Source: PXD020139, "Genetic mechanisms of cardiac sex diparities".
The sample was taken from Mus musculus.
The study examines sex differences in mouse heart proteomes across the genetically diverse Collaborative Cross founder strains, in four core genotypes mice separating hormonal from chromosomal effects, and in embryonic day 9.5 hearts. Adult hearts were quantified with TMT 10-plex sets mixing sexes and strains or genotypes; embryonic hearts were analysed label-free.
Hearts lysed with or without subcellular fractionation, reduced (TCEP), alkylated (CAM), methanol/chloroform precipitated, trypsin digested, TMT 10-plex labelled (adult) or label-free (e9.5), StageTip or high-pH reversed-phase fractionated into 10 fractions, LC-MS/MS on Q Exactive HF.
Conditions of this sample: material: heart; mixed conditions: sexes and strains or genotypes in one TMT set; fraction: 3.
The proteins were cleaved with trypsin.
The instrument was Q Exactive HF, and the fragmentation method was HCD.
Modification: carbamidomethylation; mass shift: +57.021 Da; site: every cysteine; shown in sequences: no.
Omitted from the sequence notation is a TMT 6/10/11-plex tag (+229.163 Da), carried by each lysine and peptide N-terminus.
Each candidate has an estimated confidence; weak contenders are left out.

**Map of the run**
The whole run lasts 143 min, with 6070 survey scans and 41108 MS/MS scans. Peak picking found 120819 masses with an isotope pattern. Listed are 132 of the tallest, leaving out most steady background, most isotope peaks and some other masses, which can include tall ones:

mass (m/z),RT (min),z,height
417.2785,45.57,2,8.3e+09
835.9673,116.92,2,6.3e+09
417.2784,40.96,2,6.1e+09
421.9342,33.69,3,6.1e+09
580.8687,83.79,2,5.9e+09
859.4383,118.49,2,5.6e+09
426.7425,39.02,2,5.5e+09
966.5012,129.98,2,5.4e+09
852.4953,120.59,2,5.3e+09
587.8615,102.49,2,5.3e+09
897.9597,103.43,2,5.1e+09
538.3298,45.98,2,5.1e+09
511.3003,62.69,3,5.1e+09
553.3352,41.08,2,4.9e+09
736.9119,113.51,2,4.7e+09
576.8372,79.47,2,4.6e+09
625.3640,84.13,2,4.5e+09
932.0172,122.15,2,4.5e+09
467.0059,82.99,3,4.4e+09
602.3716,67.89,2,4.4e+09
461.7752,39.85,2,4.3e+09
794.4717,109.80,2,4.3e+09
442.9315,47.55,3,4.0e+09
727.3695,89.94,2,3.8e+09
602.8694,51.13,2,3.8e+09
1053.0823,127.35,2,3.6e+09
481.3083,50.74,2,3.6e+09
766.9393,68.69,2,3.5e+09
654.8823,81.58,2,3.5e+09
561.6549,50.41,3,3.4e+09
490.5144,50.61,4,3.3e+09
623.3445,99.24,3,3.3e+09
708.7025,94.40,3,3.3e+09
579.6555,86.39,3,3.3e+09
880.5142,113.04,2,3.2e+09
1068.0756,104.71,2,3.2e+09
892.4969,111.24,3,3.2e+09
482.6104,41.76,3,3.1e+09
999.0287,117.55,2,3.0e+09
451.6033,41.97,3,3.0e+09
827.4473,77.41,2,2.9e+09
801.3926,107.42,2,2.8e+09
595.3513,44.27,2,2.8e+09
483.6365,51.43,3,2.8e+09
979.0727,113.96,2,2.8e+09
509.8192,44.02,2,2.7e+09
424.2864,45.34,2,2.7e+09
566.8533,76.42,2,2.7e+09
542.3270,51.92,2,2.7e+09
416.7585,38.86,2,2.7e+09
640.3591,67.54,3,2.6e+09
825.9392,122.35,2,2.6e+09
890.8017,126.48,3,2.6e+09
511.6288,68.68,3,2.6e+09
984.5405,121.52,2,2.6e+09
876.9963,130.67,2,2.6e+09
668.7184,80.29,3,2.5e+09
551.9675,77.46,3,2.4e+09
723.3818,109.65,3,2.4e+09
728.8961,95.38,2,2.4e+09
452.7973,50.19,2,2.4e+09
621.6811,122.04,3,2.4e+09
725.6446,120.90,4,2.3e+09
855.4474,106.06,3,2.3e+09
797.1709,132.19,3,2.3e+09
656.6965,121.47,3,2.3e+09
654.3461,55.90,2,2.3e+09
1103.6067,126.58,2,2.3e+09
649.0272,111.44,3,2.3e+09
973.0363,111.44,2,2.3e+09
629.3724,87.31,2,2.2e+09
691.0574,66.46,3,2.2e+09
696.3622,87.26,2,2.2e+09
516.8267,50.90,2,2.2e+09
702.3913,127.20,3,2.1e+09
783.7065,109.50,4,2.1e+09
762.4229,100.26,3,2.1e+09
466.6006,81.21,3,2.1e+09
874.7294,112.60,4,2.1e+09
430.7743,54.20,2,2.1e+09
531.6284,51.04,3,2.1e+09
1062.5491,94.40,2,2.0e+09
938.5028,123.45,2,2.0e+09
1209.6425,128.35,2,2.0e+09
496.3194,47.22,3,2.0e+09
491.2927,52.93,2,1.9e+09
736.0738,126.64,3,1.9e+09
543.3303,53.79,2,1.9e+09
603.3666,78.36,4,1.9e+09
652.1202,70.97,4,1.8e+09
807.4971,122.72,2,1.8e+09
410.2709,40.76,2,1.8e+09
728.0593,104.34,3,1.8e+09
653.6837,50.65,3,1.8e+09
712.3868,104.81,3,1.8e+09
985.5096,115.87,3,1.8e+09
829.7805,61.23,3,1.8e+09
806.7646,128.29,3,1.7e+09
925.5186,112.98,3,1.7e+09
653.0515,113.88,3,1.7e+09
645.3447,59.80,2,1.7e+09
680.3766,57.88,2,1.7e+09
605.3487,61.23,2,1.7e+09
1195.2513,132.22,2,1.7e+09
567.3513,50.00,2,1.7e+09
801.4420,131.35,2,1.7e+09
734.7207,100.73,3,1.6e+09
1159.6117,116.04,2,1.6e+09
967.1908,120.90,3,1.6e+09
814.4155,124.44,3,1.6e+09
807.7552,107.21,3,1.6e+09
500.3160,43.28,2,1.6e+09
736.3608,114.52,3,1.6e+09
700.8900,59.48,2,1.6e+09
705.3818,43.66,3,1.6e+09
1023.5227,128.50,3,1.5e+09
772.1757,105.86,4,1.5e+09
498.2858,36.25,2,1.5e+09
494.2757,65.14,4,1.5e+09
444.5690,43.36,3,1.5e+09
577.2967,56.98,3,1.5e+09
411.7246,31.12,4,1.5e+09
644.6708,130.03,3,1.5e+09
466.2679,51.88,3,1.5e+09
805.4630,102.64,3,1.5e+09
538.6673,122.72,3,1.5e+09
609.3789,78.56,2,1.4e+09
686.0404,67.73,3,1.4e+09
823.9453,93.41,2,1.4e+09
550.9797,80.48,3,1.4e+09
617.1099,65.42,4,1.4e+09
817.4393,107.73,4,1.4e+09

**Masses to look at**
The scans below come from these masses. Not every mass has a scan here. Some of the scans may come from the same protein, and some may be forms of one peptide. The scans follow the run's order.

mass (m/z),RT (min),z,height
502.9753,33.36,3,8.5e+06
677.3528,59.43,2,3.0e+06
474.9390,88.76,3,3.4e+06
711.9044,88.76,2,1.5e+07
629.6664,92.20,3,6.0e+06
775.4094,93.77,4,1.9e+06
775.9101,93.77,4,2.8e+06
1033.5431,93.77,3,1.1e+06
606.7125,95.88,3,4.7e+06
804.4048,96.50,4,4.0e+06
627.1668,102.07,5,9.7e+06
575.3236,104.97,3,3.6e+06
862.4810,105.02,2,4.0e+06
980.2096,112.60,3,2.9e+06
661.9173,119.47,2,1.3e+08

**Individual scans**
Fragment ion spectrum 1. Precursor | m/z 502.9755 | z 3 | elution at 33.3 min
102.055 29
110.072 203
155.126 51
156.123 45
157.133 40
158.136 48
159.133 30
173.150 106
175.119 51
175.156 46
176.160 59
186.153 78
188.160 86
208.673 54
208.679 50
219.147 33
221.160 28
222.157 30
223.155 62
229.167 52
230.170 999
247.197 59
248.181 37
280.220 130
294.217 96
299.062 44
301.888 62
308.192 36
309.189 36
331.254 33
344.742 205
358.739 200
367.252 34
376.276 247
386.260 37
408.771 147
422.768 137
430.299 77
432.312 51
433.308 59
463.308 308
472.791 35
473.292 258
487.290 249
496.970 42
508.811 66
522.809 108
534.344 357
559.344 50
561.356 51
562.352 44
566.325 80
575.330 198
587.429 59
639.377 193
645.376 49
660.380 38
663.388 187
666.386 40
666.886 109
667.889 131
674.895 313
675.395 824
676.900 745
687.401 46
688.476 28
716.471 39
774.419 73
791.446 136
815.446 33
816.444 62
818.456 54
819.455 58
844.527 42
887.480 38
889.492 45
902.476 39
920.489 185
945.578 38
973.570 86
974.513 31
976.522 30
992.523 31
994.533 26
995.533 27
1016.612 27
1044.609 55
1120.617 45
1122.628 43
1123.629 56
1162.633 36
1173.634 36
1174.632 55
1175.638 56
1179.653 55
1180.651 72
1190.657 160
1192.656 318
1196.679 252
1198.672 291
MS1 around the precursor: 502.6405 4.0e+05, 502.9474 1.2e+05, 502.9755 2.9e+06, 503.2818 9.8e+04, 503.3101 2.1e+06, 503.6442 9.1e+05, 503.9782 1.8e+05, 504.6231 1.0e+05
Best candidate: KEQEASK (0.99)
From: Ankyrin-2 (Ank2, Q8C8R3)
Peak assignments: 102.055 (imm(E)), 223.155 (y2-H2O++), 230.170 (intact tag), 294.217 (b1++), 358.739 (b2++), 376.276 (y1), 422.768 (b3++), 463.308 (y2), 487.290 (b4++), 496.970 (p-H2O+++), 522.809 (b5++), 534.344 (y3), 566.325 (b6++), 587.429 (b1), 645.376 (y4-H2O), 663.388 (y4), 688.476 (a2), 716.471 (b2), 774.419 (y5-NH3), 791.446 (y5), 844.527 (b3), 902.476 (y6-H2O), 920.489 (y6), 945.578 (a4), 973.570 (b4), 1016.612 (a5), 1044.609 (b5)

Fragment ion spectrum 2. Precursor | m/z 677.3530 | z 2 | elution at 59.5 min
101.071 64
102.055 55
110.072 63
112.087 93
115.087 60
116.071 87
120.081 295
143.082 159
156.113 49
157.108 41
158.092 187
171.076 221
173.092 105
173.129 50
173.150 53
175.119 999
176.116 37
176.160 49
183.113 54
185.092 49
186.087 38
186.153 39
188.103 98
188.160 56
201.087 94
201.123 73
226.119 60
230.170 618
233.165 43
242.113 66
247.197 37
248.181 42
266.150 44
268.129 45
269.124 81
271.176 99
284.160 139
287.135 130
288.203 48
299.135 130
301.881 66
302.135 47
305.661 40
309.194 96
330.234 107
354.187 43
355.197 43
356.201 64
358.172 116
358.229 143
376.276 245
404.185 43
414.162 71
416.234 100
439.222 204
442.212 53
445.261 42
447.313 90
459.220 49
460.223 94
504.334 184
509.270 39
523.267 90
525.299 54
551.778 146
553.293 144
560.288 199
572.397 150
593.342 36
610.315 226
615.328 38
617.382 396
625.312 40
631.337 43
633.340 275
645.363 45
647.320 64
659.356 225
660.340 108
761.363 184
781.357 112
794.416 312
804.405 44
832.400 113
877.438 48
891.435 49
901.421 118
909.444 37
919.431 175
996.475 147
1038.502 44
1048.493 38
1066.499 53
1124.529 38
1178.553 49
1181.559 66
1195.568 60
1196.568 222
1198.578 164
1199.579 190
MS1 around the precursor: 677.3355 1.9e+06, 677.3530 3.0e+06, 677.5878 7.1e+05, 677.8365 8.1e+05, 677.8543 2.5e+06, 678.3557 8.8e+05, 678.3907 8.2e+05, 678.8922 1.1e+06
Best candidate: QSDSNASFLR (0.99)
From: a variant or close relative of Ankyrin-2 (Ank2, Q8C8R3)
Peak assignments: 101.071 (imm(Q)), 112.087 (imm(R-NH3)), 120.081 (imm(F)), 157.108 (y1-H2O), 158.092 (y1-NH3), 175.119 (y1), 230.170 (intact tag), 271.176 (y2-NH3), 288.203 (y2), 330.234 (a1), 358.229 (b1), 445.261 (b2), 560.288 (b3), 593.342 (y5), 647.320 (b4), 761.363 (b5), 794.416 (y7), 804.405 (a6), 832.400 (b6), 891.435 (y8-H2O), 901.421 (b7-H2O), 909.444 (y8), 919.431 (b7), 996.475 (y9), 1038.502 (a8), 1048.493 (b8-H2O), 1066.499 (b8)

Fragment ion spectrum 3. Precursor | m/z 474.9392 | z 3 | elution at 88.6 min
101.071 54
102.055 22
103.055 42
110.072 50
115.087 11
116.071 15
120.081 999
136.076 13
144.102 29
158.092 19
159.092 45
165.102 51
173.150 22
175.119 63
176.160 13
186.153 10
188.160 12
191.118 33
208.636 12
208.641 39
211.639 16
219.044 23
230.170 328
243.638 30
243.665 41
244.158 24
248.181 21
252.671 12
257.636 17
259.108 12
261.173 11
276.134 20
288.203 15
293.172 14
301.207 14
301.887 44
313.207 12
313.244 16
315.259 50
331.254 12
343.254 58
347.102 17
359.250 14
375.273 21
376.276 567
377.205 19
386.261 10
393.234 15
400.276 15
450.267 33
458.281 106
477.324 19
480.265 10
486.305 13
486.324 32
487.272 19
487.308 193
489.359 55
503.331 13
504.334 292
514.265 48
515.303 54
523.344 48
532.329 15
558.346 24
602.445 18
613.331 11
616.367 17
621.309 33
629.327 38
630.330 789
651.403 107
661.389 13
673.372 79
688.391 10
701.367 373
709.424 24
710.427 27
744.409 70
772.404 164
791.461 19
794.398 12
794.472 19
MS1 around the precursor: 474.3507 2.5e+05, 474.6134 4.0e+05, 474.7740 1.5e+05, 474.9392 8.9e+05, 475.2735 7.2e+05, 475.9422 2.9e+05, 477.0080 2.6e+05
Best candidate: LDGDAAFQK (0.99)
From: Ankyrin-2 (Ank2, Q8C8R3)
Peak assignments: 101.071 (imm(Q)), 120.081 (imm(F)), 230.170 (intact tag), 244.158 (y2-NH3++), 252.671 (y2++), 276.134 (internal FQ), 315.259 (a1), 343.254 (b1), 359.250 (y1-NH3), 376.276 (y1), 458.281 (b2), 486.324 (y2-H2O), 487.308 (a3), 504.334 (y2), 515.303 (b3), 630.330 (b4), 651.403 (y3), 673.372 (a5), 701.367 (b5), 744.409 (a6), 772.404 (b6)

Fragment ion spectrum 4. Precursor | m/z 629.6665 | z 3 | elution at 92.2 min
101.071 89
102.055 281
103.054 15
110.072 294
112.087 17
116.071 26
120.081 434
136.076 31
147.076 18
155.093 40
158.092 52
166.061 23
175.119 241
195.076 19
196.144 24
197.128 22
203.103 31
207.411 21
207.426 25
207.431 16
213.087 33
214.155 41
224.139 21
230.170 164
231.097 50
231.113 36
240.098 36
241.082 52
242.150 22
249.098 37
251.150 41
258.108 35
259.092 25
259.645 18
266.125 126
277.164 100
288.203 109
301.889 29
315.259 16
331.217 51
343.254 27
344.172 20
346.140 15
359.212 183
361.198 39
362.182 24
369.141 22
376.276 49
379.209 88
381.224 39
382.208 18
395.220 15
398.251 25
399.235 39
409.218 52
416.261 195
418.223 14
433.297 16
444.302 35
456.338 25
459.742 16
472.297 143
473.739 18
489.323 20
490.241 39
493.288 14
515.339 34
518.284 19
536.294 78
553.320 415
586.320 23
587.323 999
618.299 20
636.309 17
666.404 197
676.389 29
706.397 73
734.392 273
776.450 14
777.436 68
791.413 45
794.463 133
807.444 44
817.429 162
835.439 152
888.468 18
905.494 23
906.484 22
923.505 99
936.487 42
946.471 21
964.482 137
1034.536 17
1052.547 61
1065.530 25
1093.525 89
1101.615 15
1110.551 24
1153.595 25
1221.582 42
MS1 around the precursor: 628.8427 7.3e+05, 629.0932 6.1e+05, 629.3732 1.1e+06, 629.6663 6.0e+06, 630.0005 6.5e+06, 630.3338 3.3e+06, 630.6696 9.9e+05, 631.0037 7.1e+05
Best candidate: ELDFTEEQIHQIR (0.99)
From: Ankyrin-2 (Ank2, Q8C8R3)
Peak assignments: 101.071 (imm(Q)), 102.055 (imm(E)), 110.072 (imm(H)), 112.087 (imm(R-NH3)), 120.081 (imm(F)), 158.092 (y1-NH3), 175.119 (y1), 203.103 (internal TE-CO), 213.087 (internal TE-H2O), 214.155 (internal QI-CO), 230.170 (intact tag), 231.097 (internal TE), 240.098 (internal EQ-H2O), 241.082 (internal EE-H2O), 242.150 (internal QI), 251.150 (internal IH), 258.108 (internal EQ), 259.092 (internal EE), 266.125 (internal HQ), 277.164 (y4++), 288.203 (y2), 331.217 (a1), 359.212 (b1), 379.209 (internal QIH), 398.251 (y3-H2O), 399.235 (y3-NH3), 416.261 (y3), 444.302 (a2), 472.297 (b2), 536.294 (y4-NH3), 553.320 (y4), 587.323 (b3), 666.404 (y5), 706.397 (a4), 734.392 (b4), 777.436 (y6-NH3), 794.463 (y6), 807.444 (a5), 817.429 (b5-H2O), 835.439 (b5), 905.494 (y7-H2O), 906.484 (y7-NH3), 923.505 (y7), 936.487 (a6), 946.471 (b6-H2O), 964.482 (b6), 1034.536 (y8-H2O), 1052.547 (y8), 1065.530 (a7), 1093.525 (b7), 1153.595 (y9), 1221.582 (b8)

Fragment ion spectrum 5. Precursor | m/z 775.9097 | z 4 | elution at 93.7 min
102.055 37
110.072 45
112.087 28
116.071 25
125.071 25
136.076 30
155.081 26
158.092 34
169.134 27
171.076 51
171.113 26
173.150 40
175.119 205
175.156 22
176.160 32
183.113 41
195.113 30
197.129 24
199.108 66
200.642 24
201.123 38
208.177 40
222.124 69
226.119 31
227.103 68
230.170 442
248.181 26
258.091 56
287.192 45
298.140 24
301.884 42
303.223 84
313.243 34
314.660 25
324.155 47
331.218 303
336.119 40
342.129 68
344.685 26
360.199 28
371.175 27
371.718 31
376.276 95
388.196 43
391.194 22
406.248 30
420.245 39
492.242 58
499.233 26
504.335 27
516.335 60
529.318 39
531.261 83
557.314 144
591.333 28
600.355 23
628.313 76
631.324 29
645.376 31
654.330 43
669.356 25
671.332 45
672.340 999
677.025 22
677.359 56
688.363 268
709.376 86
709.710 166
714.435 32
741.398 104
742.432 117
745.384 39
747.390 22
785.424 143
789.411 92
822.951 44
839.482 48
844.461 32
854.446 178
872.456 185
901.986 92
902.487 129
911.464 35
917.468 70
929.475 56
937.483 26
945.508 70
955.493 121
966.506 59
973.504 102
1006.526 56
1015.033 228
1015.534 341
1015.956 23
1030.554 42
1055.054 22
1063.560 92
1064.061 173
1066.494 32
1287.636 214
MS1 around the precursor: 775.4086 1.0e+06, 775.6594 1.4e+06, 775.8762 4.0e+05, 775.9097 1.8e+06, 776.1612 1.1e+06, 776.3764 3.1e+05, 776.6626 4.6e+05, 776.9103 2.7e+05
Best candidate: TPEDISTPPEGTKPCLQTPVTSER selected as M+2 (0.99)
From: Ankyrin-2 (Ank2, Q8C8R3)
Peak assignments: 102.055 (imm(E)), 112.087 (imm(R-NH3)), 158.092 (y1-NH3), 169.134 (internal PV-CO), 171.113 (internal TP-CO), 175.119 (y1), 183.113 (internal IS-H2O), 195.113 (internal PP), 197.129 (internal PV), 199.108 (internal TP), 201.123 (internal IS), 227.103 (internal PE), 230.170 (intact tag), 258.091 (internal PC), 303.223 (a1), 324.155 (internal PPE), 331.218 (b1), 342.129 (internal PED), 344.685 (y6++), 371.175 (internal PCL), 391.194 (y3), 492.242 (y4), 499.233 (internal PCLQ), 516.335 (internal GTK), 529.318 (a3), 557.314 (b3), 645.376 (internal EGTK), 654.330 (b4-H2O), 671.332 (y6-NH3), 672.340 (b4), 677.025 (y16+++), 677.359 (y16+++ 13C), 688.363 (y6), 709.376 (y17+++), 709.710 (y17+++ 13C), 742.432 (internal PEGTK), 785.424 (b5), 789.411 (y7), 822.951 (y12++), 839.482 (internal PPEGTK), 844.461 (a6), 854.446 (b6-H2O), 872.456 (b6), 901.986 (y14++), 902.487 (y14++ 13C), 917.468 (y8), 945.508 (a7), 955.493 (b7-H2O), 966.506 (y15++), 973.504 (b7), 1006.526 (y16-NH3++), 1015.033 (y16++), 1015.534 (y16++ 13C), 1030.554 (y9), 1055.054 (y17-NH3++), 1063.560 (y17++), 1064.061 (y17++ 13C), 1287.636 (y11)

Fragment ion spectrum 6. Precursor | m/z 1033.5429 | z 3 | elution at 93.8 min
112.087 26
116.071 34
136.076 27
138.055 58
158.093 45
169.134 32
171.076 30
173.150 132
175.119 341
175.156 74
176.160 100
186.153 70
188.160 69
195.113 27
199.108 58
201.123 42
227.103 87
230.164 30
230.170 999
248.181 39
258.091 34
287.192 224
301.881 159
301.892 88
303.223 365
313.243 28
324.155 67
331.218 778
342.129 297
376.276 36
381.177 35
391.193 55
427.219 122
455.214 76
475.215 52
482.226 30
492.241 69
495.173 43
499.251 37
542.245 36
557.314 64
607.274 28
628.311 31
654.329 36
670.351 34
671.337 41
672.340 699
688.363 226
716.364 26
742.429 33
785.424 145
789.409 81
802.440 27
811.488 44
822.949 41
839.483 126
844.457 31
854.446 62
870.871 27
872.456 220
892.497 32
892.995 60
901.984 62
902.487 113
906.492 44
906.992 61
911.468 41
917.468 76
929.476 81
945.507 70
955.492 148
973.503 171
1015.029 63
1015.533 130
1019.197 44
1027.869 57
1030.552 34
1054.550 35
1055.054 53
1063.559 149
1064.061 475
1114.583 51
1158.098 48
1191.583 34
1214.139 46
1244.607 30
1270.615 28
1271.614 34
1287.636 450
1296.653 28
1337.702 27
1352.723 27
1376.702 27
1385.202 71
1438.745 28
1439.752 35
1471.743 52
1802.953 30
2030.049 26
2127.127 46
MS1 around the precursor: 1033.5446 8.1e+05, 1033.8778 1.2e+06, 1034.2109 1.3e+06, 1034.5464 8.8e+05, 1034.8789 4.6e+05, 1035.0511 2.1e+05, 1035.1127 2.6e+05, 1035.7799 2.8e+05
Best candidate: TPEDISTPPEGTKPCLQTPVTSER (0.99)
From: Ankyrin-2 (Ank2, Q8C8R3)
Peak assignments: 112.087 (imm(R-NH3)), 158.093 (y1-NH3), 175.119 (y1), 195.113 (internal PP), 199.108 (internal TP), 201.123 (internal IS), 227.103 (internal PE), 230.170 (intact tag), 258.091 (internal PC), 303.223 (a1), 324.155 (internal PPE), 331.218 (b1), 342.129 (internal PED), 381.177 (internal PPEG), 391.193 (y3), 455.214 (internal PEDI), 475.215 (y4-NH3), 482.226 (internal PPEGT), 492.241 (y4), 542.245 (internal PEDIS), 557.314 (b3), 654.329 (b4-H2O), 670.351 (y6-H2O), 671.337 (y6-NH3), 672.340 (b4), 688.363 (y6), 742.429 (internal PEGTK), 785.424 (b5), 789.409 (y7), 822.949 (y12++), 839.483 (internal PPEGTK), 844.457 (a6), 854.446 (b6-H2O), 872.456 (b6), 901.984 (y14++), 902.487 (y14++ 13C), 906.492 (b13++), 906.992 (b13++ 13C), 917.468 (y8), 945.507 (a7), 955.492 (b7-H2O), 973.503 (b7), 1015.029 (y16++), 1015.533 (y16++ 13C), 1027.869 (p-NH3+++), 1030.552 (y9), 1054.550 (y17-H2O++), 1055.054 (y17-NH3++), 1063.559 (y17++), 1214.139 (y20++), 1270.615 (y11-NH3), 1271.614 (y11-NH3 13C), 1287.636 (y11), 1296.653 (b10), 1802.953 (y14)

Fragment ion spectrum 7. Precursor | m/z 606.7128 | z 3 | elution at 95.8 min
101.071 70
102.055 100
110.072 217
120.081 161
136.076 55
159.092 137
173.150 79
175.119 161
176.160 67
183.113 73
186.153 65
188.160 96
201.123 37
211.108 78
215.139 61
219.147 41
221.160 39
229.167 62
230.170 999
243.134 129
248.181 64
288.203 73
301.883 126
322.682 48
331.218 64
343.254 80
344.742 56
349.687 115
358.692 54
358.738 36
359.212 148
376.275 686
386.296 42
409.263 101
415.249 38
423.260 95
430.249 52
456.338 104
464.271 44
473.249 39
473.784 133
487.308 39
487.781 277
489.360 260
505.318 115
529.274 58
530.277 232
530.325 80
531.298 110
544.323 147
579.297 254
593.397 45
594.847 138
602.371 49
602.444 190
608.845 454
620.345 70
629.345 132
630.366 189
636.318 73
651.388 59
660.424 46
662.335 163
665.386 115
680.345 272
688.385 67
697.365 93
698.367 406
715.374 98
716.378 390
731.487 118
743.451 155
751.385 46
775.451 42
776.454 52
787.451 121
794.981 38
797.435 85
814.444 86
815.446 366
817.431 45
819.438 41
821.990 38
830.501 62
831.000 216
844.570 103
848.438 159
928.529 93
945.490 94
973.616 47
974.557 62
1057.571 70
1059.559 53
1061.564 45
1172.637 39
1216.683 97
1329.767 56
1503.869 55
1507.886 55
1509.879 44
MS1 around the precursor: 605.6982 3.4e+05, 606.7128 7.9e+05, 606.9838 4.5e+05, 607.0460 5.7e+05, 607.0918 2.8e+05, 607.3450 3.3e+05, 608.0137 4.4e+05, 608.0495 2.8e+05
Best candidate: EKEELELLK (0.99)
From: Mitochondrial proton/calcium exchanger protein (Letm1, Q9Z2I0)
Peak assignments: 102.055 (imm(E)), 230.170 (intact tag), 331.218 (a1), 358.738 (b2++), 359.212 (b1), 376.275 (y1), 423.260 (b3++), 487.308 (y6++), 487.781 (b4++), 489.360 (y2), 544.323 (b5++), 602.444 (y3), 608.845 (b6++), 665.386 (b7++), 731.487 (y4), 844.570 (y5), 973.616 (y6), 974.557 (b4), 1216.683 (b6), 1329.767 (b7)

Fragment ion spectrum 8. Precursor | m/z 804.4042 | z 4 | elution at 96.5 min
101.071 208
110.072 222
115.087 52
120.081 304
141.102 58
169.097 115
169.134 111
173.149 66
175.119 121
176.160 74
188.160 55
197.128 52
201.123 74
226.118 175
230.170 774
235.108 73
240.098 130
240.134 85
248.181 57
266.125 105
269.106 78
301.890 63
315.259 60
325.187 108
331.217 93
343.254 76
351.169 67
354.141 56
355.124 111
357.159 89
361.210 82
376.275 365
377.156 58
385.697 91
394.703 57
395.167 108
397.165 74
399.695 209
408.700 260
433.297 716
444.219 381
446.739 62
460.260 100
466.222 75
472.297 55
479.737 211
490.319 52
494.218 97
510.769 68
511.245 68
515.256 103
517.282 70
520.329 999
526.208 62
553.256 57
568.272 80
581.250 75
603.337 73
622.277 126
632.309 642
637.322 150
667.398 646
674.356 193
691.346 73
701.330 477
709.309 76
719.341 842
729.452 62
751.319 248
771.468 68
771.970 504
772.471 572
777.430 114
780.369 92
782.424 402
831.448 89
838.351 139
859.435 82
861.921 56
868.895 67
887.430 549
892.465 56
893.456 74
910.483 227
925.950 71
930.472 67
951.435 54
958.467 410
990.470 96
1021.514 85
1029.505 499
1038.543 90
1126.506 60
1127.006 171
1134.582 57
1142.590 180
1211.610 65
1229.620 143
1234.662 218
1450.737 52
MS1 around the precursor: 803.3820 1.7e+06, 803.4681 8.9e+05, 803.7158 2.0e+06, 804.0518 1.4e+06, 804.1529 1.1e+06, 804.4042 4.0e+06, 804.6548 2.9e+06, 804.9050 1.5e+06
Best candidate: TEGDSPAAALSPQMHQEPVQQDFSGK selected as M+1 (0.99)
From: Ankyrin-2 (Ank2, Q8C8R3)
Peak assignments: 101.071 (imm(Q)), 110.072 (imm(H)), 120.081 (imm(F)), 141.102 (internal PA-CO), 169.097 (internal PA), 169.134 (internal PV-CO), 197.128 (internal PV), 201.123 (internal LS), 226.118 (internal PQ), 230.170 (intact tag), 235.108 (internal FS), 240.134 (internal PAA), 266.125 (internal HQ), 269.106 (internal MH), 325.187 (internal PVQ), 331.217 (b1), 357.159 (internal PQM), 376.275 (y1), 377.156 (internal HQE-H2O), 395.167 (internal HQE), 397.165 (internal QMH), 433.297 (y2), 446.739 (y6-H2O++), 460.260 (b2), 494.218 (internal PQMH), 510.769 (y7-H2O++), 517.282 (b3), 520.329 (y3), 526.208 (internal MHQE), 568.272 (internal PVQQD), 622.277 (internal PQMHQ), 632.309 (b4), 667.398 (y4), 691.346 (y16+++), 701.330 (b5-H2O), 719.341 (b5), 751.319 (internal PQMHQE), 782.424 (y5), 859.435 (a7), 861.921 (b15++), 887.430 (b7), 892.465 (y6-H2O), 893.456 (y6-NH3), 910.483 (y6), 925.950 (b16++), 930.472 (a8), 958.467 (b8), 990.470 (b17++), 1021.514 (y7-NH3), 1029.505 (b9), 1038.543 (y7), 1142.590 (b10), 1211.610 (b11-H2O), 1229.620 (b11), 1234.662 (y9)

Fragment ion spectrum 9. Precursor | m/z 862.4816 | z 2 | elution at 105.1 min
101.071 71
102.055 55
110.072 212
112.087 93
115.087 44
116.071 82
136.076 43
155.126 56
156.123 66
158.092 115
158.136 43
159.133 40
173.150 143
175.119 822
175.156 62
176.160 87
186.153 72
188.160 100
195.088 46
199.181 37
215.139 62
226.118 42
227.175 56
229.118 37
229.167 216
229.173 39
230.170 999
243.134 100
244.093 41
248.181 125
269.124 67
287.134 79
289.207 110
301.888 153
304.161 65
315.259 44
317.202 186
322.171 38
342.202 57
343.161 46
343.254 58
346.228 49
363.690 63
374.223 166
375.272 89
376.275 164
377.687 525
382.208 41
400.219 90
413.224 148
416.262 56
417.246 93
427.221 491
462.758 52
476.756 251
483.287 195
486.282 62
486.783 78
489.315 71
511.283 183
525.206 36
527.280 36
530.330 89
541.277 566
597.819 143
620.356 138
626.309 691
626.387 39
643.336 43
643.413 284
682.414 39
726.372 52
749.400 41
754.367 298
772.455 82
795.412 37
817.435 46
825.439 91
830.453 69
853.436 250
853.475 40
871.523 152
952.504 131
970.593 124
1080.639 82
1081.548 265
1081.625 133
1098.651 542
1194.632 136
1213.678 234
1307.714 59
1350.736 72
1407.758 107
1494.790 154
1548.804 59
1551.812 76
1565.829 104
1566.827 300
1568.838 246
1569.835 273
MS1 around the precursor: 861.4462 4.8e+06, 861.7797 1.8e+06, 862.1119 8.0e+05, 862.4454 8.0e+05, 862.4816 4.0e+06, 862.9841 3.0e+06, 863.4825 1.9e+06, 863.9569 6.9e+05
Best candidate: SGHDQVVELLLER (0.99)
From: Ankyrin-2 (Ank2, Q8C8R3)
Peak assignments: 101.071 (imm(Q)), 102.055 (imm(E)), 110.072 (imm(H)), 112.087 (imm(R-NH3)), 158.092 (y1-NH3), 175.119 (y1), 195.088 (internal GH), 199.181 (internal LL-CO), 215.139 (internal EL-CO), 227.175 (internal LL), 229.118 (internal VE), 230.170 (intact tag), 243.134 (internal EL), 244.093 (internal DQ), 287.134 (y2-NH3), 289.207 (a1), 304.161 (y2), 317.202 (b1), 342.202 (internal VEL), 343.161 (internal DQV), 346.228 (a2), 374.223 (b2), 400.219 (y3-NH3), 417.246 (y3), 427.221 (b6++), 476.756 (b7++), 483.287 (a3), 511.283 (b3), 530.330 (y4), 541.277 (b8++), 597.819 (b9++), 626.309 (b4), 626.387 (y5-NH3), 643.413 (y5), 726.372 (a5), 754.367 (b5), 772.455 (y6), 825.439 (a6), 853.436 (b6), 853.475 (p-H2O++), 871.523 (y7), 952.504 (b7), 970.593 (y8), 1080.639 (y9-H2O), 1081.548 (b8), 1081.625 (y9-NH3), 1098.651 (y9), 1194.632 (b9), 1213.678 (y10), 1307.714 (b10), 1350.736 (y11), 1407.758 (y12)

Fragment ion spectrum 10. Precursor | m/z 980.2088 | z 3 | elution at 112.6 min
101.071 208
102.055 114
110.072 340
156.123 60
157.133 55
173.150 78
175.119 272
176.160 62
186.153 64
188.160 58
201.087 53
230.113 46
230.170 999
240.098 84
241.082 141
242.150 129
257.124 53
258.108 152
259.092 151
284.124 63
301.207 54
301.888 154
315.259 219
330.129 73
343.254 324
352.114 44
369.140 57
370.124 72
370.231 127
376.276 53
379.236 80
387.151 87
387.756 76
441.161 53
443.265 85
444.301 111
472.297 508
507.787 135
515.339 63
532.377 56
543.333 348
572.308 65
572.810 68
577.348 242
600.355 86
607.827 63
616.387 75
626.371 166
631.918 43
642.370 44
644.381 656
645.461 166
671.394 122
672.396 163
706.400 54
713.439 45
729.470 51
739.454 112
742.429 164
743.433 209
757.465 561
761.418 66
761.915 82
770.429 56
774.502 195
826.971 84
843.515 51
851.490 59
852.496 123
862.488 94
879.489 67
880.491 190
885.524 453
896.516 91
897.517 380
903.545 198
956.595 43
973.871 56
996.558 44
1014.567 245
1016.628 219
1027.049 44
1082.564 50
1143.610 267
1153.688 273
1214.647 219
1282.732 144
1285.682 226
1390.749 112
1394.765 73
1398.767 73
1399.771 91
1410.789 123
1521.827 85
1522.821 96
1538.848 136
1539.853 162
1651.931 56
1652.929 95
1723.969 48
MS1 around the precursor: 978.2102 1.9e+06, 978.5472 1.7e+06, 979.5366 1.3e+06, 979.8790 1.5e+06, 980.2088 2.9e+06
Best candidate: LEATLQEEAAIQQEHLEELKR selected as M+2 (0.80) or LEATLQEEAAIQ[Deamidated]QEHLEELKR selected as M+1 (0.15)
The 1 Da shift has two readings: isotope or deamidation.
From: Mitochondrial proton/calcium exchanger protein (Letm1, Q9Z2I0)
Peak assignments (first sequence): 101.071 (imm(Q)), 102.055 (imm(E)), 110.072 (imm(H)), 175.119 (y1), 201.087 (internal EA), 230.113 (internal QE-CO), 230.170 (intact tag), 240.098 (internal QE-H2O), 241.082 (internal EE-H2O), 242.150 (internal LQ), 257.124 (internal QQ), 258.108 (internal QE), 259.092 (internal EE), 315.259 (a1), 330.129 (internal EEA), 343.254 (b1), 369.140 (internal QEE-H2O), 387.151 (internal QEE), 387.756 (y4++), 444.301 (a2), 472.297 (b2), 515.339 (a3), 532.377 (y2), 543.333 (b3), 577.348 (y7++), 616.387 (a4), 626.371 (b4-H2O), 644.381 (b4), 645.461 (y3), 729.470 (a5), 739.454 (b5-H2O), 757.465 (b5), 761.418 (y10-NH3++), 761.915 (y10-NH3++ 13C), 774.502 (y4), 885.524 (b6), 903.545 (y5), 973.871 (p-NH3+++), 996.558 (b7-H2O), 1014.567 (b7), 1016.628 (y6), 1143.610 (b8), 1153.688 (y7), 1214.647 (b9), 1282.732 (y8), 1285.682 (b10), 1398.767 (b11), 1399.771 (b11 13C), 1410.789 (y9), 1521.827 (y10-NH3), 1522.821 (y10-NH3 13C), 1538.848 (y10), 1539.853 (y10 13C), 1651.931 (y11), 1652.929 (y11 13C)

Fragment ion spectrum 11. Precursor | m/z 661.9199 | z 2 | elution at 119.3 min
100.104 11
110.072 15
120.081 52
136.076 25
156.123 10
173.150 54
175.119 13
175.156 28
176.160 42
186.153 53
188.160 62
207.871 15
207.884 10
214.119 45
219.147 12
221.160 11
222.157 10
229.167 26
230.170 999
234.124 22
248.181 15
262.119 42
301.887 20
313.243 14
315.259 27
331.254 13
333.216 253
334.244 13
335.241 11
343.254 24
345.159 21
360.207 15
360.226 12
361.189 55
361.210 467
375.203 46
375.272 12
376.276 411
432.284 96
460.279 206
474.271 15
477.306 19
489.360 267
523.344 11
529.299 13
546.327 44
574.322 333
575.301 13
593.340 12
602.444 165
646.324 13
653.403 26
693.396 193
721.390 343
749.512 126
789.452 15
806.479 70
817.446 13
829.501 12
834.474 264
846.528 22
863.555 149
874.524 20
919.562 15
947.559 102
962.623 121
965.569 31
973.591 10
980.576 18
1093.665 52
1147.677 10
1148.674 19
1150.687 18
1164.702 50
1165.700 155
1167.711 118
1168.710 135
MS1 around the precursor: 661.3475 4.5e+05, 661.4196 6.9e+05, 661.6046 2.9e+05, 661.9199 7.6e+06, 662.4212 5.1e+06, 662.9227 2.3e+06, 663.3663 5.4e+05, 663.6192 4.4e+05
Best candidate: MVNFLLK (0.99)
From: Ankyrin-2 (Ank2, Q8C8R3)
Peak assignments: 120.081 (imm(F)), 214.119 (internal VN), 230.170 (intact tag), 234.124 (internal NF-CO), 262.119 (internal NF), 333.216 (a1), 361.189 (internal VNF), 361.210 (b1), 375.203 (internal NFL), 376.276 (y1), 432.284 (y5++), 460.279 (b2), 474.271 (internal VNFL), 489.360 (y2), 546.327 (a3), 574.322 (b3), 602.444 (y3), 653.403 (p-NH3++), 693.396 (a4), 721.390 (b4), 749.512 (y4), 806.479 (a5), 817.446 (b5-NH3), 834.474 (b5), 846.528 (y5-NH3), 863.555 (y5), 919.562 (a6), 947.559 (b6), 962.623 (y6)

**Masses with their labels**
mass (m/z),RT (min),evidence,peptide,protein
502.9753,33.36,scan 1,KEQEASK,Ank2
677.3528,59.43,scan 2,QSDSNASFLR,a variant or close relative of Ank2
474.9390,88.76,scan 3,LDGDAAFQK,Ank2
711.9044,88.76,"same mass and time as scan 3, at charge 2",LDGDAAFQK,Ank2
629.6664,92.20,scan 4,ELDFTEEQIHQIR,Ank2
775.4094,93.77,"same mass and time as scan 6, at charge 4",TPEDISTPPEGTKPCLQTPVTSER,Ank2
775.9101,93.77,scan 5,TPEDISTPPEGTKPCLQTPVTSER selected as M+2,Ank2
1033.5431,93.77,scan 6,TPEDISTPPEGTKPCLQTPVTSER,Ank2
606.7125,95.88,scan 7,EKEELELLK,Letm1
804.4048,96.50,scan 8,TEGDSPAAALSPQMHQEPVQQDFSGK selected as M+1,Ank2
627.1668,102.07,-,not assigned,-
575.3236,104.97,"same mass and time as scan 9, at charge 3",SGHDQVVELLLER,Ank2
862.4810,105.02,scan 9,SGHDQVVELLLER,Ank2
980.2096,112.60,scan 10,LEATLQEEAAIQQEHLEELKR selected as M+2 (uncertain),Letm1
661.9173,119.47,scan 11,MVNFLLK,Ank2

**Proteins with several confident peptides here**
- Scans 1, 2, 3, 4, 5, 6, 8, 9 and 11: 8 peptides of Ankyrin-2 (Ank2, Q8C8R3) or of its close relatives.
- Scans 7 and 10: 2 peptides of Mitochondrial proton/calcium exchanger protein (Letm1, Q9Z2I0). These scans cover residues 465-485 and 564-572 of its 738 residues.